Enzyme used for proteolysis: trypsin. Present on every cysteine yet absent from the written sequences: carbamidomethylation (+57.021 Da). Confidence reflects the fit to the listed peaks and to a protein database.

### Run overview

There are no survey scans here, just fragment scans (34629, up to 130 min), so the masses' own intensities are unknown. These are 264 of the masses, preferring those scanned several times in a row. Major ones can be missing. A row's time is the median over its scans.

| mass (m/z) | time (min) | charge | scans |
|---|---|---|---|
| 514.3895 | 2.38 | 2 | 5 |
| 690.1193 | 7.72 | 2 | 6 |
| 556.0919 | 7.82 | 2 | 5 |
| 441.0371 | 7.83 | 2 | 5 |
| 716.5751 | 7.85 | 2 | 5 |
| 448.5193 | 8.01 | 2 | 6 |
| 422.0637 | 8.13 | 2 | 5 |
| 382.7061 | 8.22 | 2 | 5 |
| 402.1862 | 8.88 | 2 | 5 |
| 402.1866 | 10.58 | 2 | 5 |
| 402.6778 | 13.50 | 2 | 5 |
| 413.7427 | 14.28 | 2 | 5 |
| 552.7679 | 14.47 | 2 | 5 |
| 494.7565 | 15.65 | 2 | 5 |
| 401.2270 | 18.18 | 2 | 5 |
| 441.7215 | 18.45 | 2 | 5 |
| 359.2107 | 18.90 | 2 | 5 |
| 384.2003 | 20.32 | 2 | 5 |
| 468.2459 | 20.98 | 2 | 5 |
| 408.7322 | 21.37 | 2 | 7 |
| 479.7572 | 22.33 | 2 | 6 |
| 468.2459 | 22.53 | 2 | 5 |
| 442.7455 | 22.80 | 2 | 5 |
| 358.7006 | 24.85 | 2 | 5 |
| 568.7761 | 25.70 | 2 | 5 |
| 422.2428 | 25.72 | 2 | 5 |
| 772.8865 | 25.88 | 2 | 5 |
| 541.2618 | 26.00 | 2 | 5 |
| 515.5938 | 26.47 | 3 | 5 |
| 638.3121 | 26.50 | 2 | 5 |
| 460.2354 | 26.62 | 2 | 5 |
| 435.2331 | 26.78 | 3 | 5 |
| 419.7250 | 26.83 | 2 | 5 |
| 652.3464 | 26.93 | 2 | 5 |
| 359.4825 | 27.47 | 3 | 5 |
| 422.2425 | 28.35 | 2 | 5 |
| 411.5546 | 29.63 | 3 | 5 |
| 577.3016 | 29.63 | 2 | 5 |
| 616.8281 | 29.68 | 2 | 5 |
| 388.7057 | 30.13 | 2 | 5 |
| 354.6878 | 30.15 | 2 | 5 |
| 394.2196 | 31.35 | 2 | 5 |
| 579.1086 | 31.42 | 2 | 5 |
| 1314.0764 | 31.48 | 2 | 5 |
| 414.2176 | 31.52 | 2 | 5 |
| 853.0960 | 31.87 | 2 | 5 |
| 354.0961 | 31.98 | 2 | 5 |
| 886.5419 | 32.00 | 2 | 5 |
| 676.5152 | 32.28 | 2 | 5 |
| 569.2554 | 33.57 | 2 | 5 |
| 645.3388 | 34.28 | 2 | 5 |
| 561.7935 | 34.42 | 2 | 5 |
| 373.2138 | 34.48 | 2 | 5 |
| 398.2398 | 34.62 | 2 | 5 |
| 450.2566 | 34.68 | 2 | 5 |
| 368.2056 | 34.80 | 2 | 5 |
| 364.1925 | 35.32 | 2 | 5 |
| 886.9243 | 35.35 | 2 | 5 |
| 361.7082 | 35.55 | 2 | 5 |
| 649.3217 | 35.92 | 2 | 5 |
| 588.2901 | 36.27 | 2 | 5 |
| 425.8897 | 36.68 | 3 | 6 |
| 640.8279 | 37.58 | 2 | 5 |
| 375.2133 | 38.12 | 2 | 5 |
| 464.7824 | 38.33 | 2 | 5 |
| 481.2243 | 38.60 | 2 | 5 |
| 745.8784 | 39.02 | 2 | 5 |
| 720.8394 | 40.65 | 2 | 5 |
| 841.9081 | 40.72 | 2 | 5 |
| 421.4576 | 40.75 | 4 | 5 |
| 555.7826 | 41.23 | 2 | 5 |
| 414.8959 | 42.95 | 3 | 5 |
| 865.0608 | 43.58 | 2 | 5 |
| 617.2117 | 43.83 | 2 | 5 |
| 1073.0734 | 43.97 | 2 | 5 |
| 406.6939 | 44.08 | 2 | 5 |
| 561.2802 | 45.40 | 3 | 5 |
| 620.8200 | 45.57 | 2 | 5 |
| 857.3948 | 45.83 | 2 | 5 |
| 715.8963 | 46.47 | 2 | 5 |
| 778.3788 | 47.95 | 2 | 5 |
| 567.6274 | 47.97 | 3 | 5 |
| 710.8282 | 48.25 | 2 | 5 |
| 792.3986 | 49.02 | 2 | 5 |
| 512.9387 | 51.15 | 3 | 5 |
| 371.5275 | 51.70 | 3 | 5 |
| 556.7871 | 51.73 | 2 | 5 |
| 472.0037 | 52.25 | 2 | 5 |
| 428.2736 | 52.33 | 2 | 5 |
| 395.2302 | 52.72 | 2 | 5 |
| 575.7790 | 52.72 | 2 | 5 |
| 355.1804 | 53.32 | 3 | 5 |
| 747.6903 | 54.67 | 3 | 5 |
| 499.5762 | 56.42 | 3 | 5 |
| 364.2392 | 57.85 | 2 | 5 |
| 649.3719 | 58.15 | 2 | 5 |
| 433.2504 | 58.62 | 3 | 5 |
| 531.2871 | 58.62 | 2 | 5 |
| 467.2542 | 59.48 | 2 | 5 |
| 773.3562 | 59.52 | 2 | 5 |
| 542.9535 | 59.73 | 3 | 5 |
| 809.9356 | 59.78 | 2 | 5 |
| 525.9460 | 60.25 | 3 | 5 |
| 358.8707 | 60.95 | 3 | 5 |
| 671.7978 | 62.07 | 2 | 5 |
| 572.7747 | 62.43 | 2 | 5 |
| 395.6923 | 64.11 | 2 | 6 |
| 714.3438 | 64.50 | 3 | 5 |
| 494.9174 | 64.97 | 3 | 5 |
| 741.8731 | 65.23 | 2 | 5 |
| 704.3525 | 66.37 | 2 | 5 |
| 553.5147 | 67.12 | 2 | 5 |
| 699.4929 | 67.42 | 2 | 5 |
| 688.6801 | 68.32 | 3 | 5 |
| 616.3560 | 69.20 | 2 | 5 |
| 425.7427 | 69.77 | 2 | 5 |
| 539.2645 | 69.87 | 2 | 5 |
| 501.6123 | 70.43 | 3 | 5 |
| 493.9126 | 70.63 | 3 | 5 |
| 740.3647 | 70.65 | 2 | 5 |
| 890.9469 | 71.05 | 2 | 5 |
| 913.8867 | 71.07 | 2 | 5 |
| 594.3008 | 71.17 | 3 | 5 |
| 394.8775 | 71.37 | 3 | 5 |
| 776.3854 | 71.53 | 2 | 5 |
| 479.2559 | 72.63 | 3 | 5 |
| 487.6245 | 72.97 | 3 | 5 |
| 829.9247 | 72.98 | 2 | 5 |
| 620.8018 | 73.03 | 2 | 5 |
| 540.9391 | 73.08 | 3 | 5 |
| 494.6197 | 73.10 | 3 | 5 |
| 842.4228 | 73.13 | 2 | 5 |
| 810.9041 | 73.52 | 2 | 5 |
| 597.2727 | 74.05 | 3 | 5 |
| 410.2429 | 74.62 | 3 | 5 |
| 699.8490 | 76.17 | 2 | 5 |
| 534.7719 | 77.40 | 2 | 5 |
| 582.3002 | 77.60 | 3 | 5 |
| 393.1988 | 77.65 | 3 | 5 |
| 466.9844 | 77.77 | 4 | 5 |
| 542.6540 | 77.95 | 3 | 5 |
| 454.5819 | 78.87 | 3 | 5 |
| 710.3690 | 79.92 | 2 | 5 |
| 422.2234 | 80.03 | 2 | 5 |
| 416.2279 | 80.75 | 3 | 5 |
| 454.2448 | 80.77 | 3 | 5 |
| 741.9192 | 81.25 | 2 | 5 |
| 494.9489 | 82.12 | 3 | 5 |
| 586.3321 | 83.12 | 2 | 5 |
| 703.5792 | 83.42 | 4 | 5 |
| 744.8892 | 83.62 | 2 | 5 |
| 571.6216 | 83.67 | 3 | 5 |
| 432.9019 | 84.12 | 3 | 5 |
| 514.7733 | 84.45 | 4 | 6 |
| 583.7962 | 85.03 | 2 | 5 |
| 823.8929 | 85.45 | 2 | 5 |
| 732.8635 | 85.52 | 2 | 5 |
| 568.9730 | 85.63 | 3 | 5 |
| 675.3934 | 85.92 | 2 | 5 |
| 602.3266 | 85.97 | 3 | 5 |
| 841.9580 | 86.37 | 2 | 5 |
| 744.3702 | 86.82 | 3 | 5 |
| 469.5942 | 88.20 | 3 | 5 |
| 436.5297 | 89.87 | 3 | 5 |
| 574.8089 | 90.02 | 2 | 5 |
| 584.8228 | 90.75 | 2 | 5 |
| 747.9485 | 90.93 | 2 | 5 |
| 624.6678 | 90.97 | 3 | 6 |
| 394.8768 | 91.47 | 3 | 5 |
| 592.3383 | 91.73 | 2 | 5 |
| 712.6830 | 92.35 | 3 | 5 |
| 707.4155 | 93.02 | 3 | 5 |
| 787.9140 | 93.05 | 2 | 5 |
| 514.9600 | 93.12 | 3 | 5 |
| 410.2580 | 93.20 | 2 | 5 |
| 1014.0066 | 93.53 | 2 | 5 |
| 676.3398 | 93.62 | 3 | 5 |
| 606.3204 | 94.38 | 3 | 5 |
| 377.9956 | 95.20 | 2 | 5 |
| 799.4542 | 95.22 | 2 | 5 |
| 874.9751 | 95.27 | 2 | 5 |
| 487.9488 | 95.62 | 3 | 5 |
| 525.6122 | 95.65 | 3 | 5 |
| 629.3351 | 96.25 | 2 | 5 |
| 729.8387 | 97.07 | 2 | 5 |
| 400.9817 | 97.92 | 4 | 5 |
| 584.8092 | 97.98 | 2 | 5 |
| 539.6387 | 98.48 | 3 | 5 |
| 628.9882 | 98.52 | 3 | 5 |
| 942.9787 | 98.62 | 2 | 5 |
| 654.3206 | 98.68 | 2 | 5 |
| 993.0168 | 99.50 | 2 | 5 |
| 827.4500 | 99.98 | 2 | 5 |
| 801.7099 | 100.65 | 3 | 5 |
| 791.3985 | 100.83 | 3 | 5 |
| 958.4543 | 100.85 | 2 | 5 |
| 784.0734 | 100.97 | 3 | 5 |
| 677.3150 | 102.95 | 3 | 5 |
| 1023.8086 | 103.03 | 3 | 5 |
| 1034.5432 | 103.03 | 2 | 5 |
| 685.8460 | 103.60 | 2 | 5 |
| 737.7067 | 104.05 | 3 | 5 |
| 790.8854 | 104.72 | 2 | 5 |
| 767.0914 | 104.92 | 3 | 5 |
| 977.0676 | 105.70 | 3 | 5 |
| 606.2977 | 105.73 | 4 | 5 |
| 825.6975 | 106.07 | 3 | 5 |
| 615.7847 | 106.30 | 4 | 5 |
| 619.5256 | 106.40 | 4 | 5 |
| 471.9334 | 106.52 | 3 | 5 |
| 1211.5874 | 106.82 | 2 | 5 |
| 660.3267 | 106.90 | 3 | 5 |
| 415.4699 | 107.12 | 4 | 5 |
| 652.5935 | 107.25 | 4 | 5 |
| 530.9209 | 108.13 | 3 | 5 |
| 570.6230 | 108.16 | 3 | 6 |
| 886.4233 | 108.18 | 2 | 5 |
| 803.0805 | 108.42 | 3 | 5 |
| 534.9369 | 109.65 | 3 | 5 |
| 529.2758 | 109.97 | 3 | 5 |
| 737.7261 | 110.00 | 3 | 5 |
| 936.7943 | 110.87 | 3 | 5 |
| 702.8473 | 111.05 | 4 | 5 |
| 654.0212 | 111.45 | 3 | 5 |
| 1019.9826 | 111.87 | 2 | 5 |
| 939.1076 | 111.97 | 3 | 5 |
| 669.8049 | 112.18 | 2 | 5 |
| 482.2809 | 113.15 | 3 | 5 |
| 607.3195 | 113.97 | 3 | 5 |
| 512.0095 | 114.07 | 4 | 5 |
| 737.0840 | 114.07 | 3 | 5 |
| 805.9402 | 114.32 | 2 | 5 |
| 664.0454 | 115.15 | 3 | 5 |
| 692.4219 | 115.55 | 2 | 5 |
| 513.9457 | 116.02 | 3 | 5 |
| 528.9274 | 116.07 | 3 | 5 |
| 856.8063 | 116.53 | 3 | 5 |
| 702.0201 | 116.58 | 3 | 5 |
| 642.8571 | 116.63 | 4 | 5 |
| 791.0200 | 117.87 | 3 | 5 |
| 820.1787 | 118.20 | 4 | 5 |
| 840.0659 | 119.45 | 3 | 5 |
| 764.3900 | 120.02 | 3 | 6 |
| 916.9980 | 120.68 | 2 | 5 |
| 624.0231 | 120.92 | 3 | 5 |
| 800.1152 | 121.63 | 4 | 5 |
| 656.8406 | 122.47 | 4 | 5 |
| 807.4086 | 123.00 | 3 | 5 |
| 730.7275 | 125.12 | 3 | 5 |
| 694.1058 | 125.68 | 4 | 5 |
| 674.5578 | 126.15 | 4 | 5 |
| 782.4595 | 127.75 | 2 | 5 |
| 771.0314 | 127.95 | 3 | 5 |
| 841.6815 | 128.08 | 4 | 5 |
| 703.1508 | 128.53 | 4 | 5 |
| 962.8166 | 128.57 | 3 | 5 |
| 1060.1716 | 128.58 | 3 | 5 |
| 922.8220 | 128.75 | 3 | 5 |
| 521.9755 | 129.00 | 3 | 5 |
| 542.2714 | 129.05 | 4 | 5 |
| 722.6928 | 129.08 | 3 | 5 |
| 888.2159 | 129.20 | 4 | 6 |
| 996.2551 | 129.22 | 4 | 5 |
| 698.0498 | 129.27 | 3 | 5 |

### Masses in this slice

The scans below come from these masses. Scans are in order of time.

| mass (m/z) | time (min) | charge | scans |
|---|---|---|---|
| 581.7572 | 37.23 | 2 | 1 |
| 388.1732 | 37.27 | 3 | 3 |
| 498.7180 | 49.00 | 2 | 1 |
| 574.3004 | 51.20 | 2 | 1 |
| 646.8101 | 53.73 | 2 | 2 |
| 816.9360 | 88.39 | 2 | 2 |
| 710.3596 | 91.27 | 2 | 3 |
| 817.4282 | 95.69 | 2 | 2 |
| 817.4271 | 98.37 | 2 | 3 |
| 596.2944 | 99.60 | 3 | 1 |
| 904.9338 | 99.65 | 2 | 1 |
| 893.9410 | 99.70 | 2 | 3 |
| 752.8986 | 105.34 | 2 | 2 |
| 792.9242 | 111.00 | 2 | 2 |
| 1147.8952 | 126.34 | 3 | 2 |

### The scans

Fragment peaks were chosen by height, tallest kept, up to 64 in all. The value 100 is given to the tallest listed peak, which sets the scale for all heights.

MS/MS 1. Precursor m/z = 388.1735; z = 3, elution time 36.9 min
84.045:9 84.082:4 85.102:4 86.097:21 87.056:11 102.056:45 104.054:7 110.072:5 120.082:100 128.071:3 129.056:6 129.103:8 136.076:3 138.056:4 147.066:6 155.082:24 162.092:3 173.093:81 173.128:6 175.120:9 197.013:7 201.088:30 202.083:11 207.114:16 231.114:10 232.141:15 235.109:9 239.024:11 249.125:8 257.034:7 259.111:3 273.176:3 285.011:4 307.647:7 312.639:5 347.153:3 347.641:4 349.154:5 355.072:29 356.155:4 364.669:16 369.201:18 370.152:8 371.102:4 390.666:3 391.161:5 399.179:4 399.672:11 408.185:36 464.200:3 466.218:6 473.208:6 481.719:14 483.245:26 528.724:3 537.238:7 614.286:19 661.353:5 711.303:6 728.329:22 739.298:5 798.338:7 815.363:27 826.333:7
Peptide call: AEFSNMNHGR
ID confidence: very strong
Not ruled out: -
Fragment ions:
84.045 9 imm. E-H2O
84.082 4 ?
85.102 4 ?
86.097 21 ?
87.056 11 imm. N
102.056 45 imm. E
104.054 7 imm. M
110.072 5 imm. H
120.082 100 imm. F
128.071 3 ?
129.056 6 ?
129.103 8 ?
136.076 3 ?
138.056 4 ?
147.066 6 ?
155.082 24 ?
162.092 3 ?
173.093 81 a2
173.128 6 ?
175.120 9 y1
197.013 7 ?
201.088 30 b2
202.083 11 internal SN
207.114 16 internal FS-CO
231.114 10 ?
232.141 15 y2
235.109 9 internal FS
239.024 11 ?
249.125 8 ?
257.034 7 ?
259.111 3 ?
273.176 3 ?
285.011 4 ?
307.647 7 y5(2+)
312.639 5 ?
347.153 3 ?
347.641 4 ?
349.154 5 internal FSN
355.072 29 ?
356.155 4 y6-NH3(2+)
364.669 16 y6(2+)
369.201 18 y3
370.152 8 ?
371.102 4 ?
390.666 3 ?
391.161 5 ?
399.179 4 y7-H2O(2+)
399.672 11 y7-NH3(2+)
408.185 36 y7(2+)
464.200 3 ?
466.218 6 y4-NH3
473.208 6 y8-NH3(2+)
481.719 14 y8(2+)
483.245 26 y4
528.724 3 ?
537.238 7 y9-H2O(2+)
614.286 19 y5
661.353 5 ?
711.303 6 y6-NH3
728.329 22 y6
739.298 5 ?
798.338 7 y7-NH3
815.363 27 y7
826.333 7 ?

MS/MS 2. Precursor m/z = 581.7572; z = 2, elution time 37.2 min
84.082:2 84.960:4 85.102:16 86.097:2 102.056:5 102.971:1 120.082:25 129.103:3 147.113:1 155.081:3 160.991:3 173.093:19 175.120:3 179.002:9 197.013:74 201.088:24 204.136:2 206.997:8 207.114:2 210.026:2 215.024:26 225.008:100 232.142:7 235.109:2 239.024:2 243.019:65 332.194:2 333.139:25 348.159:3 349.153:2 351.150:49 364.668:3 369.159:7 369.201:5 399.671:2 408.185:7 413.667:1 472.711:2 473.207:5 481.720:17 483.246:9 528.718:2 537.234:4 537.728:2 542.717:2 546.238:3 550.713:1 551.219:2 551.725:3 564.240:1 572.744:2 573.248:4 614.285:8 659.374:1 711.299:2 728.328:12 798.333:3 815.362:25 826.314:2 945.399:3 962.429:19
Same neutral mass as scan 1, in a different charge state and at about the same time. The peaks in common include scan 1's y3, y4, y5, y6, y6(2+), y7, y7(2+) and y8(2+).
Peptide call: AEFSNMNHGR
ID confidence: very strong
Not ruled out: -
Fragment ions:
84.082 2 ?
84.960 4 ?
85.102 16 ?
86.097 2 ?
102.056 5 imm. E
102.971 1 ?
120.082 25 imm. F
129.103 3 ?
147.113 1 ?
155.081 3 ?
160.991 3 ?
173.093 19 a2
175.120 3 y1
179.002 9 ?
197.013 74 ?
201.088 24 b2
204.136 2 ?
206.997 8 ?
207.114 2 ?
210.026 2 ?
215.024 26 ?
225.008 100 ?
232.142 7 y2
235.109 2 ?
239.024 2 ?
243.019 65 ?
332.194 2 ?
333.139 25 ?
348.159 3 b3
349.153 2 internal FSN
351.150 49 ?
364.668 3 y6(2+)
369.159 7 ?
369.201 5 y3
399.671 2 y7-NH3(2+)
408.185 7 y7(2+)
413.667 1 ?
472.711 2 y8-H2O(2+)
473.207 5 y8-NH3(2+)
481.720 17 y8(2+)
483.246 9 y4
528.718 2 ?
537.234 4 y9-H2O(2+)
537.728 2 y9-NH3(2+)
542.717 2 ?
546.238 3 y9(2+)
550.713 1 ?
551.219 2 ?
551.725 3 ?
564.240 1 ?
572.744 2 ?
573.248 4 p-NH3(2+)
614.285 8 y5
659.374 1 ?
711.299 2 y6-NH3
728.328 12 y6
798.333 3 y7-NH3
815.362 25 y7
826.314 2 ?
945.399 3 y8-NH3
962.429 19 y8

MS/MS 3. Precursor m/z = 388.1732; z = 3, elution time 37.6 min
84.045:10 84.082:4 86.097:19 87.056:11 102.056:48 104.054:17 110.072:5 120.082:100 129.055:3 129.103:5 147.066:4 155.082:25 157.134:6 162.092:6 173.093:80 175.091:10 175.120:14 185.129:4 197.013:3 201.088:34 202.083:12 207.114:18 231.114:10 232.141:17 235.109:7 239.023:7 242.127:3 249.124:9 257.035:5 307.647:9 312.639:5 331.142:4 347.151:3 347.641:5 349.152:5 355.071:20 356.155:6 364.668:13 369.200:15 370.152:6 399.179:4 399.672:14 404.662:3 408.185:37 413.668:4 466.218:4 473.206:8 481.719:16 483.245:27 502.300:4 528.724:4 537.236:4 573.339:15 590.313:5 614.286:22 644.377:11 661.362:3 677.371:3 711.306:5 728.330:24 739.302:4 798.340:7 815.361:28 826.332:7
The same precursor as scan 1. The peaks in common include that scan's y4, y5, y5(2+), y6, y6(2+), y7, y7(2+) and y8(2+).
Peptide call: AEFSNMNHGR
ID confidence: very strong
Not ruled out: -
Fragment ions:
84.045 10 imm. E-H2O
84.082 4 ?
86.097 19 ?
87.056 11 imm. N
102.056 48 imm. E
104.054 17 imm. M
110.072 5 imm. H
120.082 100 imm. F
129.055 3 ?
129.103 5 ?
147.066 4 ?
155.082 25 ?
157.134 6 ?
162.092 6 ?
173.093 80 a2
175.091 10 ?
175.120 14 y1
185.129 4 ?
197.013 3 ?
201.088 34 b2
202.083 12 internal SN
207.114 18 internal FS-CO
231.114 10 ?
232.141 17 y2
235.109 7 internal FS
239.023 7 ?
242.127 3 y4(2+)
249.124 9 ?
257.035 5 ?
307.647 9 y5(2+)
312.639 5 ?
331.142 4 internal FSN-H2O
347.151 3 ?
347.641 5 ?
349.152 5 internal FSN
355.071 20 ?
356.155 6 y6-NH3(2+)
364.668 13 y6(2+)
369.200 15 y3
370.152 6 ?
399.179 4 y7-H2O(2+)
399.672 14 y7-NH3(2+)
404.662 3 ?
408.185 37 y7(2+)
413.668 4 ?
466.218 4 y4-NH3
473.206 8 y8-NH3(2+)
481.719 16 y8(2+)
483.245 27 y4
502.300 4 ?
528.724 4 ?
537.236 4 y9-H2O(2+)
573.339 15 ?
590.313 5 ?
614.286 22 y5
644.377 11 ?
661.362 3 ?
677.371 3 ?
711.306 5 y6-NH3
728.330 24 y6
739.302 4 ?
798.340 7 y7-NH3
815.361 28 y7
826.332 7 ?

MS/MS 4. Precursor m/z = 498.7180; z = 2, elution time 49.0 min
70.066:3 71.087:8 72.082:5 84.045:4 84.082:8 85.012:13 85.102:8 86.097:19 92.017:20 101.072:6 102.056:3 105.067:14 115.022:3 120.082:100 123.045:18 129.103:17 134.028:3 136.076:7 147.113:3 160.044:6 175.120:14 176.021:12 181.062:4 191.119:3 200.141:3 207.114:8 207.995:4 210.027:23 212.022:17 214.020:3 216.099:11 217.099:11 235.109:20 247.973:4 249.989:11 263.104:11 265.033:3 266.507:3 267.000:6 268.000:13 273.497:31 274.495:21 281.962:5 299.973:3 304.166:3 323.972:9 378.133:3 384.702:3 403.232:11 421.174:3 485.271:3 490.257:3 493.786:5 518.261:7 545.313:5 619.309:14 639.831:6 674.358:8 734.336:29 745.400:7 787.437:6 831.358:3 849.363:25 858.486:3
Peptide call: FDDTDVER
ID confidence: very strong
Not ruled out: -
Fragment ions:
70.066 3 ?
71.087 8 ?
72.082 5 imm. V
84.045 4 imm. E-H2O
84.082 8 ?
85.012 13 ?
85.102 8 ?
86.097 19 ?
92.017 20 ?
101.072 6 ?
102.056 3 imm. E
105.067 14 ?
115.022 3 ?
120.082 100 imm. F
123.045 18 ?
129.103 17 ?
134.028 3 ?
136.076 7 ?
147.113 3 ?
160.044 6 ?
175.120 14 y1
176.021 12 ?
181.062 4 ?
191.119 3 ?
200.141 3 ?
207.114 8 ?
207.995 4 ?
210.027 23 ?
212.022 17 ?
214.020 3 ?
216.099 11 ?
217.099 11 ?
235.109 20 a2
247.973 4 ?
249.989 11 ?
263.104 11 b2
265.033 3 ?
266.507 3 ?
267.000 6 ?
268.000 13 ?
273.497 31 ?
274.495 21 ?
281.962 5 ?
299.973 3 ?
304.166 3 y2
323.972 9 ?
378.133 3 b3
384.702 3 ?
403.232 11 y3
421.174 3 ?
485.271 3 ?
490.257 3 ?
493.786 5 ?
518.261 7 y4
545.313 5 ?
619.309 14 y5
639.831 6 ?
674.358 8 ?
734.336 29 y6
745.400 7 ?
787.437 6 ?
831.358 3 y7-H2O
849.363 25 y7
858.486 3 ?

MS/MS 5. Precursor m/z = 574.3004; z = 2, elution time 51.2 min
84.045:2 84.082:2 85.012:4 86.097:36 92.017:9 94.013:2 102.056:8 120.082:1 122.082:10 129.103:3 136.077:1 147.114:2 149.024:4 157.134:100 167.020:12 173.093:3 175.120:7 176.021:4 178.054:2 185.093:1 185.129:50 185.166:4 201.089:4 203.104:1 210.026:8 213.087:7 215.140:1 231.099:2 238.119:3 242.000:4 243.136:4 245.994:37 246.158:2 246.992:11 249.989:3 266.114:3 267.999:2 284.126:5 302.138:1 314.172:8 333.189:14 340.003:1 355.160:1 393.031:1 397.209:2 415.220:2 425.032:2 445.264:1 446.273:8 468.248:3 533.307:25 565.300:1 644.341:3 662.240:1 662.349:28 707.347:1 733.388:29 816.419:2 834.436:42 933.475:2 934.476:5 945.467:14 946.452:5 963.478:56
Peptide call: AIETAESLSAR
ID confidence: very strong
Not ruled out: -
Fragment ions:
84.045 2 imm. E-H2O
84.082 2 ?
85.012 4 ?
86.097 36 imm. L/I
92.017 9 ?
94.013 2 ?
102.056 8 imm. E
120.082 1 ?
122.082 10 ?
129.103 3 ?
136.077 1 ?
147.114 2 ?
149.024 4 ?
157.134 100 a2
167.020 12 ?
173.093 3 internal TA
175.120 7 y1
176.021 4 ?
178.054 2 ?
185.093 1 ?
185.129 50 b2
185.166 4 ?
201.089 4 internal AE
203.104 1 internal ET-CO
210.026 8 ?
213.087 7 internal ET-H2O
215.140 1 internal IE-CO
231.099 2 internal ET
238.119 3 ?
242.000 4 ?
243.136 4 internal IE
245.994 37 ?
246.158 2 y2
246.992 11 ?
249.989 3 ?
266.114 3 ?
267.999 2 ?
284.126 5 internal ETA-H2O
302.138 1 internal ETA
314.172 8 b3
333.189 14 y3
340.003 1 ?
355.160 1 ?
393.031 1 ?
397.209 2 b4-H2O
415.220 2 b4
425.032 2 ?
445.264 1 ?
446.273 8 y4
468.248 3 b5-H2O
533.307 25 y5
565.300 1 p-H2O(2+)
644.341 3 y6-H2O
662.240 1 ?
662.349 28 y6
707.347 1 ?
733.388 29 y7
816.419 2 y8-H2O
834.436 42 y8
933.475 2 ?
934.476 5 ?
945.467 14 y9-H2O
946.452 5 y9-NH3
963.478 56 y9

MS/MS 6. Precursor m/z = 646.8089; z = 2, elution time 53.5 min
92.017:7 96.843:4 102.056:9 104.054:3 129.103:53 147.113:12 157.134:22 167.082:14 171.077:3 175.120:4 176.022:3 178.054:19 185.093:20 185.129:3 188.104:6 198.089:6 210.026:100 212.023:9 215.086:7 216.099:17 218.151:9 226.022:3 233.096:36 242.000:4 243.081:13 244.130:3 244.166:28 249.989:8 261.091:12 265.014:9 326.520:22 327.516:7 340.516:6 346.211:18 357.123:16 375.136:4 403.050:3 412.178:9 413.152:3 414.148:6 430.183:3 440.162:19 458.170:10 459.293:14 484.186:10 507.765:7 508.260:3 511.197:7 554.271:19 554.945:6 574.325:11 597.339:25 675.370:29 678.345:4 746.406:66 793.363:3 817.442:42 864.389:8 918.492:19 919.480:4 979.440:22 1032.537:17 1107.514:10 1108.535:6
Peptide call: EMNTAATDLGAAK
ID confidence: very strong
Not ruled out: -
Fragment ions:
92.017 7 ?
96.843 4 ?
102.056 9 a1
104.054 3 imm. M
129.103 53 y1-H2O
147.113 12 y1
157.134 22 ?
167.082 14 ?
171.077 3 ?
175.120 4 ?
176.022 3 ?
178.054 19 ?
185.093 20 ?
185.129 3 ?
188.104 6 ?
198.089 6 ?
210.026 100 ?
212.023 9 ?
215.086 7 ?
216.099 17 ?
218.151 9 y2
226.022 3 ?
233.096 36 a2
242.000 4 ?
243.081 13 b2-H2O
244.130 3 internal TAA
244.166 28 ?
249.989 8 ?
261.091 12 b2
265.014 9 ?
326.520 22 ?
327.516 7 ?
340.516 6 ?
346.211 18 y4
357.123 16 b3-H2O
375.136 4 b3
403.050 3 ?
412.178 9 ?
413.152 3 ?
414.148 6 ?
430.183 3 ?
440.162 19 ?
458.170 10 b4-H2O
459.293 14 y5
484.186 10 ?
507.765 7 y11-H2O(2+)
508.260 3 y11-NH3(2+)
511.197 7 ?
554.271 19 ?
554.945 6 ?
574.325 11 y6
597.339 25 ?
675.370 29 y7
678.345 4 ?
746.406 66 y8
793.363 3 ?
817.442 42 y9
864.389 8 ?
918.492 19 y10
919.480 4 ?
979.440 22 ?
1032.537 17 y11
1107.514 10 ?
1108.535 6 ?

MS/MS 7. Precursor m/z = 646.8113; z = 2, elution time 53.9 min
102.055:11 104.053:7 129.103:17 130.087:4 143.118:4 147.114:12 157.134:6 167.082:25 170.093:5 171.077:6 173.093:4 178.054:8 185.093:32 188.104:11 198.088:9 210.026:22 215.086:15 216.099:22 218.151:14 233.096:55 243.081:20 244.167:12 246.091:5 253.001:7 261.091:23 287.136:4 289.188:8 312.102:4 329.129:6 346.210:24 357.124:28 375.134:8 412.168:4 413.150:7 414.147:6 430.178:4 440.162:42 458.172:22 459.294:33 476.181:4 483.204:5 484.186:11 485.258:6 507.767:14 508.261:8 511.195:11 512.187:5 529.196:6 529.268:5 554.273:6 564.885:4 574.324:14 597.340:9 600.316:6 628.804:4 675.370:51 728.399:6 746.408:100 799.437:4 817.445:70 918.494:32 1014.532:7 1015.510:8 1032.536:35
Same precursor as scan 6 and at about the same time. The peaks in common include that scan's y4, y5, y6, y7, y8, y9, y10 and y11.
Peptide call: EMNTAATDLGAAK
ID confidence: very strong
Not ruled out: -
Fragment ions:
102.055 11 a1
104.053 7 imm. M
129.103 17 y1-H2O
130.087 4 y1-NH3
143.118 4 ?
147.114 12 y1
157.134 6 ?
167.082 25 ?
170.093 5 ?
171.077 6 ?
173.093 4 internal TA
178.054 8 ?
185.093 32 ?
188.104 11 internal NT-CO
198.088 9 internal NT-H2O
210.026 22 ?
215.086 15 ?
216.099 22 internal NT
218.151 14 y2
233.096 55 a2
243.081 20 b2-H2O
244.167 12 ?
246.091 5 internal MN
253.001 7 ?
261.091 23 b2
287.136 4 internal NTA
289.188 8 y3
312.102 4 ?
329.129 6 ?
346.210 24 y4
357.124 28 b3-H2O
375.134 8 b3
412.168 4 ?
413.150 7 ?
414.147 6 ?
430.178 4 ?
440.162 42 ?
458.172 22 b4-H2O
459.294 33 y5
476.181 4 b4
483.204 5 ?
484.186 11 ?
485.258 6 ?
507.767 14 y11-H2O(2+)
508.261 8 y11-NH3(2+)
511.195 11 ?
512.187 5 ?
529.196 6 ?
529.268 5 ?
554.273 6 ?
564.885 4 ?
574.324 14 y6
597.340 9 ?
600.316 6 ?
628.804 4 ?
675.370 51 y7
728.399 6 y8-H2O
746.408 100 y8
799.437 4 y9-H2O
817.445 70 y9
918.494 32 y10
1014.532 7 y11-H2O
1015.510 8 y11-NH3
1032.536 35 y11

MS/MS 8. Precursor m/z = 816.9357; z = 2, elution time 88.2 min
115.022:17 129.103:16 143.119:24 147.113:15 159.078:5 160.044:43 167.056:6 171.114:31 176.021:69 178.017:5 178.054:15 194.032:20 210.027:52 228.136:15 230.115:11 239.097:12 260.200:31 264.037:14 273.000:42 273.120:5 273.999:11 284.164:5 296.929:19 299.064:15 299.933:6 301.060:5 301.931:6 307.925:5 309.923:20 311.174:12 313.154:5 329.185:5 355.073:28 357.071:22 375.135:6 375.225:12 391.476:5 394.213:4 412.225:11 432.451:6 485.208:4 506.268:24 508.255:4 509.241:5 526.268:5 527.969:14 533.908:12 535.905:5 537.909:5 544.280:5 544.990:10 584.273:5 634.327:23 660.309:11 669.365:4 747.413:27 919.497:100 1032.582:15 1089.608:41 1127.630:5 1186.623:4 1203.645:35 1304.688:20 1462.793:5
Peptide call: VAGTTNGITALQMDIK
ID confidence: very strong
Not ruled out: -
Fragment ions:
115.022 17 ?
129.103 16 y1-H2O
143.119 24 a2
147.113 15 y1
159.078 5 internal GT
160.044 43 ?
167.056 6 ?
171.114 31 b2
176.021 69 ?
178.017 5 ?
178.054 15 ?
194.032 20 ?
210.027 52 ?
228.136 15 b3
230.115 11 internal AGT
239.097 12 ?
260.200 31 y2
264.037 14 ?
273.000 42 ?
273.120 5 internal TNG
273.999 11 ?
284.164 5 ?
296.929 19 ?
299.064 15 ?
299.933 6 ?
301.060 5 ?
301.931 6 ?
307.925 5 ?
309.923 20 ?
311.174 12 b4-H2O
313.154 5 ?
329.185 5 b4
355.073 28 ?
357.071 22 ?
375.135 6 internal QMD
375.225 12 y3
391.476 5 ?
394.213 4 ?
412.225 11 b5-H2O
432.451 6 ?
485.208 4 ?
506.268 24 y4
508.255 4 ?
509.241 5 ?
526.268 5 b6-H2O
527.969 14 ?
533.908 12 ?
535.905 5 ?
537.909 5 ?
544.280 5 b6
544.990 10 ?
584.273 5 b7-NH3
634.327 23 y5
660.309 11 ?
669.365 4 ?
747.413 27 y6
919.497 100 y8
1032.582 15 y9
1089.608 41 y10
1127.630 5 ?
1186.623 4 y11-NH3
1203.645 35 y11
1304.688 20 y12
1462.793 5 ?

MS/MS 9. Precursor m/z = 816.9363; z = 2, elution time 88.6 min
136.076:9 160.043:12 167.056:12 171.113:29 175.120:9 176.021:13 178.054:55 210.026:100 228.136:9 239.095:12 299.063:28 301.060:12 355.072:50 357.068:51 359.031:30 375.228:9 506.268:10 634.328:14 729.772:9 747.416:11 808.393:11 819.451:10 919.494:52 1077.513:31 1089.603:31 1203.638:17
Same precursor as scan 8 and at about the same time. Shared peaks include scan 8's b3, y3, y4, y5, y6, y8, y10 and y11.
Peptide call: VAGTTNGITALQMDIK
ID confidence: very strong
Not ruled out: -
Fragment ions:
136.076 9 ?
160.043 12 ?
167.056 12 ?
171.113 29 b2
175.120 9 ?
176.021 13 ?
178.054 55 ?
210.026 100 ?
228.136 9 b3
239.095 12 ?
299.063 28 ?
301.060 12 ?
355.072 50 ?
357.068 51 ?
359.031 30 ?
375.228 9 y3
506.268 10 y4
634.328 14 y5
729.772 9 ?
747.416 11 y6
808.393 11 ?
819.451 10 ?
919.494 52 y8
1077.513 31 ?
1089.603 31 y10
1203.638 17 y11

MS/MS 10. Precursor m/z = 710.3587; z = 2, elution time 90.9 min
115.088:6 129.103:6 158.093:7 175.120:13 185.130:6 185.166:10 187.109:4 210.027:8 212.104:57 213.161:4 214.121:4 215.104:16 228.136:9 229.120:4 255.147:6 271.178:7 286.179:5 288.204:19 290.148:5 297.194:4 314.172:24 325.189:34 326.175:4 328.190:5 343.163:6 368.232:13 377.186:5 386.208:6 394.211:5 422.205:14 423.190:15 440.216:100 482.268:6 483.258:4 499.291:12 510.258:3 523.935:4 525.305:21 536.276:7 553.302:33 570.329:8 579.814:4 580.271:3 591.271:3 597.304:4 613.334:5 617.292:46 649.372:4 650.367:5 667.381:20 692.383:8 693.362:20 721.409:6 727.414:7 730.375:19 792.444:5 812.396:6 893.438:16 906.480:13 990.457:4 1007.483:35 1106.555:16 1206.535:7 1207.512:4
Peptide call: VDVVNYIPTEDR
ID confidence: very strong
Not ruled out: -
Fragment ions:
115.088 6 ?
129.103 6 ?
158.093 7 y1-NH3
175.120 13 y1
185.130 6 ?
185.166 10 ?
187.109 4 a2
210.027 8 ?
212.104 57 ?
213.161 4 ?
214.121 4 ?
215.104 16 b2
228.136 9 ?
229.120 4 ?
255.147 6 ?
271.178 7 ?
286.179 5 a3
288.204 19 ?
290.148 5 y2
297.194 4 ?
314.172 24 b3
325.189 34 ?
326.175 4 ?
328.190 5 ?
343.163 6 ?
368.232 13 ?
377.186 5 internal VNY
386.208 6 ?
394.211 5 ?
422.205 14 ?
423.190 15 ?
440.216 100 ?
482.268 6 ?
483.258 4 ?
499.291 12 ?
510.258 3 b5-NH3
523.935 4 ?
525.305 21 ?
536.276 7 ?
553.302 33 ?
570.329 8 ?
579.814 4 ?
580.271 3 ?
591.271 3 ?
597.304 4 ?
613.334 5 ?
617.292 46 y5
649.372 4 ?
650.367 5 ?
667.381 20 ?
692.383 8 ?
693.362 20 ?
721.409 6 ?
727.414 7 ?
730.375 19 y6
792.444 5 ?
812.396 6 ?
893.438 16 y7
906.480 13 ?
990.457 4 y8-NH3
1007.483 35 y8
1106.555 16 y9
1206.535 7 ?
1207.512 4 ?

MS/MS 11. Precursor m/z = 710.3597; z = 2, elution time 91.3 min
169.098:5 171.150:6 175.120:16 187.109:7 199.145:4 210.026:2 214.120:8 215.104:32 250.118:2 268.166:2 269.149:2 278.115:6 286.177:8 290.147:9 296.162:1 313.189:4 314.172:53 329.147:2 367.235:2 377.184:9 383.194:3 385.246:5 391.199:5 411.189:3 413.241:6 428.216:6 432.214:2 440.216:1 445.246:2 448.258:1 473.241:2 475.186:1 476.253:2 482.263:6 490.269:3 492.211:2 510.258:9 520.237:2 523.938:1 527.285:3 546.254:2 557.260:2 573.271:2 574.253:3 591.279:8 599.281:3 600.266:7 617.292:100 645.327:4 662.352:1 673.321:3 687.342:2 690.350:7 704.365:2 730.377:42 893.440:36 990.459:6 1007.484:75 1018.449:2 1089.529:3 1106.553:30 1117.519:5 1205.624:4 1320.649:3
Same precursor as scan 10 and at about the same time. Recurring here: that scan's b3, y1, y2, y5, y6, y7, y8 and y9.
Peptide call: VDVVNYIPTEDR
ID confidence: very strong
Not ruled out: -
Fragment ions:
169.098 5 ?
171.150 6 internal VV-CO
175.120 16 y1
187.109 7 a2
199.145 4 internal VV
210.026 2 ?
214.120 8 internal VN
215.104 32 b2
250.118 2 internal NY-CO
268.166 2 ?
269.149 2 ?
278.115 6 internal NY
286.177 8 a3
290.147 9 y2
296.162 1 b3-H2O
313.189 4 internal VVN
314.172 53 b3
329.147 2 ?
367.235 2 ?
377.184 9 internal VNY
383.194 3 ?
385.246 5 a4
391.199 5 internal NYI
411.189 3 ?
413.241 6 b4
428.216 6 internal DVVN
432.214 2 ?
440.216 1 ?
445.246 2 ?
448.258 1 ?
473.241 2 ?
475.186 1 ?
476.253 2 internal VVNY
482.263 6 ?
490.269 3 internal VNYI
492.211 2 ?
510.258 9 b5-NH3
520.237 2 y4
523.938 1 ?
527.285 3 b5
546.254 2 ?
557.260 2 ?
573.271 2 ?
574.253 3 ?
591.279 8 ?
599.281 3 y5-H2O
600.266 7 y5-NH3
617.292 100 y5
645.327 4 ?
662.352 1 a6
673.321 3 b6-NH3
687.342 2 ?
690.350 7 b6
704.365 2 ?
730.377 42 y6
893.440 36 y7
990.459 6 y8-NH3
1007.484 75 y8
1018.449 2 ?
1089.529 3 y9-NH3
1106.553 30 y9
1117.519 5 ?
1205.624 4 y10
1320.649 3 y11

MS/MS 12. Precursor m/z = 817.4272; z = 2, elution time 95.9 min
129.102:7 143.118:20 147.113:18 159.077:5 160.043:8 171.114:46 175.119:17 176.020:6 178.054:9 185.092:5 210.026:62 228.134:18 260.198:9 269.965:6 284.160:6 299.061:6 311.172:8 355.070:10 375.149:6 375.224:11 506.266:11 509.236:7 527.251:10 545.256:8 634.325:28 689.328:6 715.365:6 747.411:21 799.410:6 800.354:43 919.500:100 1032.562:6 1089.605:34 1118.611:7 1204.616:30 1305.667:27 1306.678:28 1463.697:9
Compared with scan 9, this peptide measures about 0.98 Da heavier. Shared peaks include that scan's b2, b3, y3, y4, y5, y6, y8 and y10. Shifted by that mass: that scan's y11 to 1204.616.
Peptide call: VAGTTN(deam)GITALQMDIK
ID confidence: very strong
Not ruled out: -
Fragment ions:
129.102 7 y1-H2O
143.118 20 a2
147.113 18 y1
159.077 5 internal GT
160.043 8 ?
171.114 46 b2
175.119 17 ?
176.020 6 ?
178.054 9 ?
185.092 5 ?
210.026 62 ?
228.134 18 b3
260.198 9 y2
269.965 6 ?
284.160 6 ?
299.061 6 ?
311.172 8 b4-H2O
355.070 10 ?
375.149 6 ?
375.224 11 y3
506.266 11 y4
509.236 7 ?
527.251 10 b6-H2O
545.256 8 b6
634.325 28 y5
689.328 6 ?
715.365 6 b8
747.411 21 y6
799.410 6 ?
800.354 43 ?
919.500 100 y8
1032.562 6 y9
1089.605 34 y10
1118.611 7 ?
1204.616 30 y11
1305.667 27 y12
1306.678 28 y12 13C
1463.697 9 ?

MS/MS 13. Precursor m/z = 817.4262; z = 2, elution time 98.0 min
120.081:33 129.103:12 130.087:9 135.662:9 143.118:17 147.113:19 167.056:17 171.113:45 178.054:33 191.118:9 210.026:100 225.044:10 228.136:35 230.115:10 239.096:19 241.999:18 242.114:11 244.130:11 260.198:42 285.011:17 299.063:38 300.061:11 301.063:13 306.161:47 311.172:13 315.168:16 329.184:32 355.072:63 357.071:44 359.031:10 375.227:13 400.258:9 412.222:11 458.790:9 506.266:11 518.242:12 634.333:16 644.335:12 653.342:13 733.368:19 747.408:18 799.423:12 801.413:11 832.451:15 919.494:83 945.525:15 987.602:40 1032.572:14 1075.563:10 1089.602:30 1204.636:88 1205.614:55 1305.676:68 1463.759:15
The same precursor as scan 12, but 2 min later. Recurring here: that scan's y4, y5, y6, y8, y9, y10, y11 and y12.
Peptide call: VAGTTN(deam)GITALQMDIK
ID confidence: very strong
Not ruled out: -
Fragment ions:
120.081 33 ?
129.103 12 y1-H2O
130.087 9 y1-NH3
135.662 9 ?
143.118 17 a2
147.113 19 y1
167.056 17 ?
171.113 45 b2
178.054 33 ?
191.118 9 ?
210.026 100 ?
225.044 10 ?
228.136 35 b3
230.115 10 internal AGT
239.096 19 ?
241.999 18 ?
242.114 11 ?
244.130 11 ?
260.198 42 y2
285.011 17 ?
299.063 38 ?
300.061 11 ?
301.063 13 ?
306.161 47 ?
311.172 13 b4-H2O
315.168 16 ?
329.184 32 b4
355.072 63 ?
357.071 44 ?
359.031 10 ?
375.227 13 y3
400.258 9 ?
412.222 11 b5-H2O
458.790 9 ?
506.266 11 y4
518.242 12 ?
634.333 16 y5
644.335 12 y12-H2O(2+)
653.342 13 y12(2+)
733.368 19 ?
747.408 18 y6
799.423 12 ?
801.413 11 y7-NH3
832.451 15 ?
919.494 83 y8
945.525 15 ?
987.602 40 ?
1032.572 14 y9
1075.563 10 ?
1089.602 30 y10
1204.636 88 y11
1205.614 55 ?
1305.676 68 y12
1463.759 15 y14

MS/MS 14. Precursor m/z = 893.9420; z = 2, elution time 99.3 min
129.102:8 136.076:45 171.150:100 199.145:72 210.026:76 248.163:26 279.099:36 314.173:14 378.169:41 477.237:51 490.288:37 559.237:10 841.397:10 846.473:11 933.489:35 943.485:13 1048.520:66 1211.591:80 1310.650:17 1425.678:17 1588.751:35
Peptide call: VVYDVYDSNEILETK
ID confidence: very strong
Not ruled out: -
Fragment ions:
129.102 8 y1-H2O
136.076 45 imm. Y
171.150 100 a2
199.145 72 b2
210.026 76 ?
248.163 26 y2
279.099 36 internal YD
314.173 14 ?
378.169 41 internal VYD
477.237 51 b4
490.288 37 y4
559.237 10 ?
841.397 10 ?
846.473 11 y7
933.489 35 y8
943.485 13 ?
1048.520 66 y9
1211.591 80 y10
1310.650 17 y11
1425.678 17 y12
1588.751 35 y13

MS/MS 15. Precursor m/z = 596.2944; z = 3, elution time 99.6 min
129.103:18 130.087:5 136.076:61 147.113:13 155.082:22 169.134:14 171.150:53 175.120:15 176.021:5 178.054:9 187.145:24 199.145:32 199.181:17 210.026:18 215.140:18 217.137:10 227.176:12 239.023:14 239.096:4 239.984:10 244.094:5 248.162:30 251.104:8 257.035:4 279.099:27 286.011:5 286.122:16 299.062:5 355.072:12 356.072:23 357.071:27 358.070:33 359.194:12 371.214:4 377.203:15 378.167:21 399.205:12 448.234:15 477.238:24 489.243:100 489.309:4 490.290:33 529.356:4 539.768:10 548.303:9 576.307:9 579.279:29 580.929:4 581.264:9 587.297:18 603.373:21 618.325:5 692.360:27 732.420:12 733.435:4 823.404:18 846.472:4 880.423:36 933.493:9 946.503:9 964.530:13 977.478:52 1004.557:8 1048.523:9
Same neutral mass as scan 14, in a different charge state and at about the same time. Shared peaks include that scan's b2, b4, y2, y4, y7, y8 and y9.
Peptide call: VVYDVYDSNEILETK
ID confidence: very strong
Not ruled out: -
Fragment ions:
129.103 18 y1-H2O
130.087 5 y1-NH3
136.076 61 imm. Y
147.113 13 y1
155.082 22 ?
169.134 14 ?
171.150 53 a2
175.120 15 ?
176.021 5 ?
178.054 9 ?
187.145 24 ?
199.145 32 b2
199.181 17 ?
210.026 18 ?
215.140 18 ?
217.137 10 ?
227.176 12 ?
239.023 14 ?
239.096 4 ?
239.984 10 ?
244.094 5 ?
248.162 30 y2
251.104 8 ?
257.035 4 ?
279.099 27 ?
286.011 5 ?
286.122 16 ?
299.062 5 ?
355.072 12 ?
356.072 23 ?
357.071 27 ?
358.070 33 ?
359.194 12 y3-H2O
371.214 4 ?
377.203 15 y3
378.167 21 internal VYD
399.205 12 ?
448.234 15 ?
477.238 24 b4
489.243 100 ?
489.309 4 ?
490.290 33 y4
529.356 4 ?
539.768 10 ?
548.303 9 ?
576.307 9 b5
579.279 29 ?
580.929 4 ?
581.264 9 ?
587.297 18 ?
603.373 21 y5
618.325 5 ?
692.360 27 ?
732.420 12 y6
733.435 4 ?
823.404 18 ?
846.472 4 y7
880.423 36 ?
933.493 9 y8
946.503 9 ?
964.530 13 ?
977.478 52 ?
1004.557 8 ?
1048.523 9 y9

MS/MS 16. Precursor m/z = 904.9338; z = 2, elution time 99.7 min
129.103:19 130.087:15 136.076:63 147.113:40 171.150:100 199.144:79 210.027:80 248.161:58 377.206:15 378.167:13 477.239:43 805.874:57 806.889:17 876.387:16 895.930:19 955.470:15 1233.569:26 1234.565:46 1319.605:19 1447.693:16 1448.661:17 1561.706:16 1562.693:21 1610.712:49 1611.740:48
Compared with scan 14, this peptide measures about 21.98 Da heavier. Recurring here: scan 14's b2, b4 and y2. Shifted by that mass: that scan's y8 to 955.470, y10 to 1233.569, y13 to 1610.712.
Peptide call: VVYDVYDSNEILETK with a sodium ion in place of a proton (+21.982 Da); the site is not settled
ID confidence: strong
Not ruled out: -
Fragment ions:
129.103 19 y1-H2O
130.087 15 y1-NH3
136.076 63 imm. Y
147.113 40 y1
171.150 100 a2
199.144 79 b2
210.027 80 ?
248.161 58 y2
377.206 15 y3
378.167 13 internal VYD
477.239 43 b4
805.874 57 y13(2+)
806.889 17 ?
876.387 16 ?
895.930 19 p-H2O(2+)
955.470 15 y8
1233.569 26 y10
1234.565 46 ?
1319.605 19 ?
1447.693 16 ?
1448.661 17 ?
1561.706 16 b13
1562.693 21 ?
1610.712 49 y13
1611.740 48 ?

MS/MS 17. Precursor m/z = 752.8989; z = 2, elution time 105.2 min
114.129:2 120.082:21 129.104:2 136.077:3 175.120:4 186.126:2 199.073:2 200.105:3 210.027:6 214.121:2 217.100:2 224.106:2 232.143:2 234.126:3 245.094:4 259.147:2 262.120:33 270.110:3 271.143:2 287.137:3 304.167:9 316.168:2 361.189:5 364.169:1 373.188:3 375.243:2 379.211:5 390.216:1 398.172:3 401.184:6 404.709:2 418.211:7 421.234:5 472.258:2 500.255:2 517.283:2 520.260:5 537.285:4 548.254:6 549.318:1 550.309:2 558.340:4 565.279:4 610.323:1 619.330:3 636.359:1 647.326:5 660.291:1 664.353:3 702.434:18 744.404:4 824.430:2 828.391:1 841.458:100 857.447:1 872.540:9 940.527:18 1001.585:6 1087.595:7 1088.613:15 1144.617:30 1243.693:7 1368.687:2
Peptide call: FNVGFVPGENLVGR
ID confidence: very strong
Not ruled out: -
Fragment ions:
114.129 2 ?
120.082 21 imm. F
129.104 2 ?
136.077 3 ?
175.120 4 y1
186.126 2 internal NV-CO
199.073 2 ?
200.105 3 ?
210.027 6 ?
214.121 2 internal NV
217.100 2 ?
224.106 2 ?
232.143 2 y2
234.126 3 a2
245.094 4 b2-NH3
259.147 2 ?
262.120 33 b2
270.110 3 ?
271.143 2 internal NVG
287.137 3 ?
304.167 9 internal VGF
316.168 2 ?
361.189 5 b3
364.169 1 ?
373.188 3 ?
375.243 2 ?
379.211 5 ?
390.216 1 a4
398.172 3 internal PGEN
401.184 6 b4-NH3
404.709 2 ?
418.211 7 b4
421.234 5 y8(2+)
472.258 2 ?
500.255 2 ?
517.283 2 ?
520.260 5 ?
537.285 4 a5
548.254 6 b5-NH3
549.318 1 ?
550.309 2 ?
558.340 4 y5
565.279 4 b5
610.323 1 internal PGENLV
619.330 3 ?
636.359 1 a6
647.326 5 b6-NH3
660.291 1 ?
664.353 3 b6
702.434 18 ?
744.404 4 y7
824.430 2 y8-NH3
828.391 1 ?
841.458 100 y8
857.447 1 ?
872.540 9 ?
940.527 18 y9
1001.585 6 ?
1087.595 7 y10
1088.613 15 ?
1144.617 30 y11
1243.693 7 y12
1368.687 2 ?
Likely also present: ESAQSEGLPLIGFR [z=2] - y3 379.211 | y6 702.434 | y8 872.540 | y9 1001.585 | y10 1088.613

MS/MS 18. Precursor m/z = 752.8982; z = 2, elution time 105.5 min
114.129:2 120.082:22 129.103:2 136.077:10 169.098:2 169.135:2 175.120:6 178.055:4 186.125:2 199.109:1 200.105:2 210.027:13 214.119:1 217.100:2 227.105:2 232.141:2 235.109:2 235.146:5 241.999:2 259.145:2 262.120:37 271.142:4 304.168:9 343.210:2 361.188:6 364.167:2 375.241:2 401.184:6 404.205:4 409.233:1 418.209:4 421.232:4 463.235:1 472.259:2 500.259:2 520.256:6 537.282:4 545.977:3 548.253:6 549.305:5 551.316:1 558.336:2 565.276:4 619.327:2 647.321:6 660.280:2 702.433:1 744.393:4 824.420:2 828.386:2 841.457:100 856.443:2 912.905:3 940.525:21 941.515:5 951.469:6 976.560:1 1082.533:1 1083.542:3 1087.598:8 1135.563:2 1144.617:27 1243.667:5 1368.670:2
The same precursor as scan 17 and at about the same time. Shared peaks include scan 17's y2, y5, y7, y8, y8(2+), y9, y10 and y11.
Peptide call: FNVGFVPGENLVGR
ID confidence: very strong
Not ruled out: -
Fragment ions:
114.129 2 ?
120.082 22 imm. F
129.103 2 ?
136.077 10 ?
169.098 2 ?
169.135 2 ?
175.120 6 y1
178.055 4 ?
186.125 2 internal NV-CO
199.109 1 ?
200.105 2 ?
210.027 13 ?
214.119 1 internal NV
217.100 2 ?
227.105 2 ?
232.141 2 y2
235.109 2 ?
235.146 5 ?
241.999 2 ?
259.145 2 ?
262.120 37 b2
271.142 4 internal NVG
304.168 9 internal VGF
343.210 2 ?
361.188 6 b3
364.167 2 ?
375.241 2 ?
401.184 6 b4-NH3
404.205 4 ?
409.233 1 ?
418.209 4 b4
421.232 4 y8(2+)
463.235 1 ?
472.259 2 ?
500.259 2 ?
520.256 6 ?
537.282 4 a5
545.977 3 ?
548.253 6 b5-NH3
549.305 5 ?
551.316 1 ?
558.336 2 y5
565.276 4 b5
619.327 2 ?
647.321 6 b6-NH3
660.280 2 ?
702.433 1 ?
744.393 4 y7
824.420 2 y8-NH3
828.386 2 ?
841.457 100 y8
856.443 2 ?
912.905 3 ?
940.525 21 y9
941.515 5 ?
951.469 6 ?
976.560 1 ?
1082.533 1 ?
1083.542 3 ?
1087.598 8 y10
1135.563 2 ?
1144.617 27 y11
1243.667 5 ?
1368.670 2 ?

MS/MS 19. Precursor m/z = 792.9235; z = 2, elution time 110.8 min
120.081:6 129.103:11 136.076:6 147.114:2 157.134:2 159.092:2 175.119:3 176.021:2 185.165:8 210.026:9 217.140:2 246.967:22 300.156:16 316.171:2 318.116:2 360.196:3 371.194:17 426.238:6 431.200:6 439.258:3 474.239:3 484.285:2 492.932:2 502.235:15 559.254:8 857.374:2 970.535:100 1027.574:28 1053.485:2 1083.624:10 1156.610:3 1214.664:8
Peptide call: ADLAMIPIENTIAGR
ID confidence: strong
Not ruled out: -
Fragment ions:
120.081 6 ?
129.103 11 ?
136.076 6 ?
147.114 2 ?
157.134 2 ?
159.092 2 ?
175.119 3 y1
176.021 2 ?
185.165 8 ?
210.026 9 ?
217.140 2 ?
246.967 22 ?
300.156 16 b3
316.171 2 internal LAM
318.116 2 ?
360.196 3 ?
371.194 17 b4
426.238 6 ?
431.200 6 internal DLAM
439.258 3 ?
474.239 3 a5
484.285 2 ?
492.932 2 ?
502.235 15 b5
559.254 8 ?
857.374 2 ?
970.535 100 y9
1027.574 28 ?
1053.485 2 ?
1083.624 10 y10
1156.610 3 ?
1214.664 8 y11

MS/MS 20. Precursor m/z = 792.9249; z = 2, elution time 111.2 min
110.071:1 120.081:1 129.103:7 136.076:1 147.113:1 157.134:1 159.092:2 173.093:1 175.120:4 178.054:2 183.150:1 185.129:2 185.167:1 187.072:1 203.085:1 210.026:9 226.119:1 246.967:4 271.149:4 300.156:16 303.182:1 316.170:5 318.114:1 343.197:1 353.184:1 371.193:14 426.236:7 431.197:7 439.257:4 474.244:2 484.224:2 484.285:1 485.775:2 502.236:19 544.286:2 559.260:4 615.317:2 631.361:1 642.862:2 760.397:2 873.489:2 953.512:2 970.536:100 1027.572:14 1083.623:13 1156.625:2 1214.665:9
The same precursor as scan 19 and at about the same time. Shared peaks include that scan's b3, b4, b5, y1, y9, y10 and y11.
Peptide call: ADLAMIPIENTIAGR
ID confidence: very strong
Not ruled out: -
Fragment ions:
110.071 1 ?
120.081 1 ?
129.103 7 ?
136.076 1 ?
147.113 1 ?
157.134 1 internal LA-CO
159.092 2 ?
173.093 1 ?
175.120 4 y1
178.054 2 ?
183.150 1 ?
185.129 2 internal LA
185.167 1 ?
187.072 1 b2
203.085 1 internal AM
210.026 9 ?
226.119 1 ?
246.967 4 ?
271.149 4 ?
300.156 16 b3
303.182 1 y3
316.170 5 internal LAM
318.114 1 ?
343.197 1 a4
353.184 1 b4-H2O
371.193 14 b4
426.236 7 ?
431.197 7 internal DLAM
439.257 4 ?
474.244 2 a5
484.224 2 b5-H2O
484.285 1 ?
485.775 2 y9(2+)
502.236 19 b5
544.286 2 ?
559.260 4 ?
615.317 2 b6
631.361 1 y6
642.862 2 ?
760.397 2 y7
873.489 2 y8
953.512 2 y9-NH3
970.536 100 y9
1027.572 14 ?
1083.623 13 y10
1156.625 2 ?
1214.665 9 y11

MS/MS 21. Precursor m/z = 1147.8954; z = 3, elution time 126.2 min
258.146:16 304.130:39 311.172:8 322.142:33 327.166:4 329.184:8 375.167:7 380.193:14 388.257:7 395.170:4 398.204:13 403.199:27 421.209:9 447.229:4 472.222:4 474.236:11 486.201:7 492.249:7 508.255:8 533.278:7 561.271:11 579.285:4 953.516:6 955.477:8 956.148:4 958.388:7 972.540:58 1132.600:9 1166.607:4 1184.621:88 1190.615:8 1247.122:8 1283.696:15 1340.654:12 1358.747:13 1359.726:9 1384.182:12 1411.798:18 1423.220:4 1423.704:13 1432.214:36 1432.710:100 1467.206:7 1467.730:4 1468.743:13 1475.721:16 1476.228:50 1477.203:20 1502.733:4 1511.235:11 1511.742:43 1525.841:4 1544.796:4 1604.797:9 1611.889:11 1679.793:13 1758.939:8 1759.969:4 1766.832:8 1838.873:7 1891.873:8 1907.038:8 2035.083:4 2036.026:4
Peptide call: AYSVASPSWDDEVEFFSIKVPDGPLTSELQK
ID confidence: strong
Not ruled out: -
Fragment ions:
258.146 16 y2-NH3
304.130 39 b3-H2O
311.172 8 ?
322.142 33 b3
327.166 4 ?
329.184 8 ?
375.167 7 ?
380.193 14 ?
388.257 7 y3
395.170 4 ?
398.204 13 ?
403.199 27 b4-H2O
421.209 9 b4
447.229 4 ?
472.222 4 ?
474.236 11 b5-H2O
486.201 7 internal PSWD
492.249 7 b5
508.255 8 ?
533.278 7 ?
561.271 11 b6-H2O
579.285 4 b6
953.516 6 y17(2+)
955.477 8 ?
956.148 4 ?
958.388 7 ?
972.540 58 y9
1132.600 9 ?
1166.607 4 y11-H2O
1184.621 88 y11
1190.615 8 ?
1247.122 8 y22(2+)
1283.696 15 y12
1340.654 12 ?
1358.747 13 ?
1359.726 9 ?
1384.182 12 ?
1411.798 18 y13
1423.220 4 y25-H2O(2+)
1423.704 13 y25-NH3(2+)
1432.214 36 y25(2+)
1432.710 100 y25(2+) 13C
1467.206 7 y26-NH3(2+)
1467.730 4 ?
1468.743 13 ?
1475.721 16 y26(2+)
1476.228 50 y26(2+) 13C
1477.203 20 ?
1502.733 4 y27-NH3(2+)
1511.235 11 y27(2+)
1511.742 43 ?
1525.841 4 ?
1544.796 4 ?
1604.797 9 ?
1611.889 11 y15
1679.793 13 ?
1758.939 8 y16
1759.969 4 ?
1766.832 8 ?
1838.873 7 ?
1891.873 8 ?
1907.038 8 ?
2035.083 4 y18
2036.026 4 ?

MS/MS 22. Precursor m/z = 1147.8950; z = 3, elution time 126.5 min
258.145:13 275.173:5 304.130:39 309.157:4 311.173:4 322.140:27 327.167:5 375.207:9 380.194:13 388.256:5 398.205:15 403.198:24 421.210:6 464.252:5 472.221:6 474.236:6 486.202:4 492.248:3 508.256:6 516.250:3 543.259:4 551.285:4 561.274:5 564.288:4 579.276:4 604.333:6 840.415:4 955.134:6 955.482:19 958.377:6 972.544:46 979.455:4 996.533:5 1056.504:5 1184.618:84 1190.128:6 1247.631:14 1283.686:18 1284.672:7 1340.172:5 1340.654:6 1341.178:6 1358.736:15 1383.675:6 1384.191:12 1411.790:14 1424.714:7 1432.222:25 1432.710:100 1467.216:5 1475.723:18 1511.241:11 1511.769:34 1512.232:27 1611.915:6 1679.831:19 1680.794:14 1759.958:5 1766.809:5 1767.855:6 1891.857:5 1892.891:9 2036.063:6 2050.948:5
The same precursor as scan 21 and at about the same time. Shared peaks include scan 21's y9, y11, y12, y13, y15, y25(2+), y26(2+) and y27(2+).
Peptide call: AYSVASPSWDDEVEFFSIKVPDGPLTSELQK
ID confidence: strong
Not ruled out: -
Fragment ions:
258.145 13 y2-NH3
275.173 5 y2
304.130 39 b3-H2O
309.157 4 ?
311.173 4 ?
322.140 27 b3
327.167 5 ?
375.207 9 ?
380.194 13 ?
388.256 5 y3
398.205 15 ?
403.198 24 b4-H2O
421.210 6 b4
464.252 5 a5
472.221 6 ?
474.236 6 b5-H2O
486.202 4 internal PSWD
492.248 3 b5
508.256 6 ?
516.250 3 ?
543.259 4 ?
551.285 4 a6
561.274 5 b6-H2O
564.288 4 ?
579.276 4 b6
604.333 6 y5
840.415 4 ?
955.134 6 ?
955.482 19 ?
958.377 6 ?
972.544 46 y9
979.455 4 ?
996.533 5 ?
1056.504 5 ?
1184.618 84 y11
1190.128 6 ?
1247.631 14 ?
1283.686 18 y12
1284.672 7 ?
1340.172 5 y23(2+)
1340.654 6 ?
1341.178 6 ?
1358.736 15 ?
1383.675 6 y24(2+)
1384.191 12 ?
1411.790 14 y13
1424.714 7 ?
1432.222 25 y25(2+)
1432.710 100 ?
1467.216 5 y26-NH3(2+)
1475.723 18 y26(2+)
1511.241 11 y27(2+)
1511.769 34 ?
1512.232 27 ?
1611.915 6 y15
1679.831 19 ?
1680.794 14 ?
1759.958 5 ?
1766.809 5 ?
1767.855 6 ?
1891.857 5 ?
1892.891 9 ?
2036.063 6 ?
2050.948 5 ?

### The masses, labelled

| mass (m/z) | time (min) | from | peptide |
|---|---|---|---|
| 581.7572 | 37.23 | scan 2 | AEFSNMNHGR |
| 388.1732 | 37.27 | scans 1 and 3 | AEFSNMNHGR |
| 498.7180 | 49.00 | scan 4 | FDDTDVER |
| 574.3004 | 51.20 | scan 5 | AIETAESLSAR |
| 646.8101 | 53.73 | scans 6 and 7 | EMNTAATDLGAAK |
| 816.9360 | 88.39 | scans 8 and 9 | VAGTTNGITALQMDIK |
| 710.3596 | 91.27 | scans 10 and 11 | VDVVNYIPTEDR |
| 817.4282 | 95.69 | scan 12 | VAGTTN(deam)GITALQMDIK |
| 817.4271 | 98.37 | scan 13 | VAGTTN(deam)GITALQMDIK |
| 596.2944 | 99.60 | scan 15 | VVYDVYDSNEILETK |
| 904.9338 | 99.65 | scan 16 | VVYDVYDSNEILETK and a sodium ion in place of a proton (+21.982 Da), position not fixed by the fragments |
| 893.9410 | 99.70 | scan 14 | VVYDVYDSNEILETK |
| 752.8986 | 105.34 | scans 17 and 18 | FNVGFVPGENLVGR |
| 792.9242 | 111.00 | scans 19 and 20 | ADLAMIPIENTIAGR |
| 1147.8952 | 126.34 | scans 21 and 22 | AYSVASPSWDDEVEFFSIKVPDGPLTSELQK |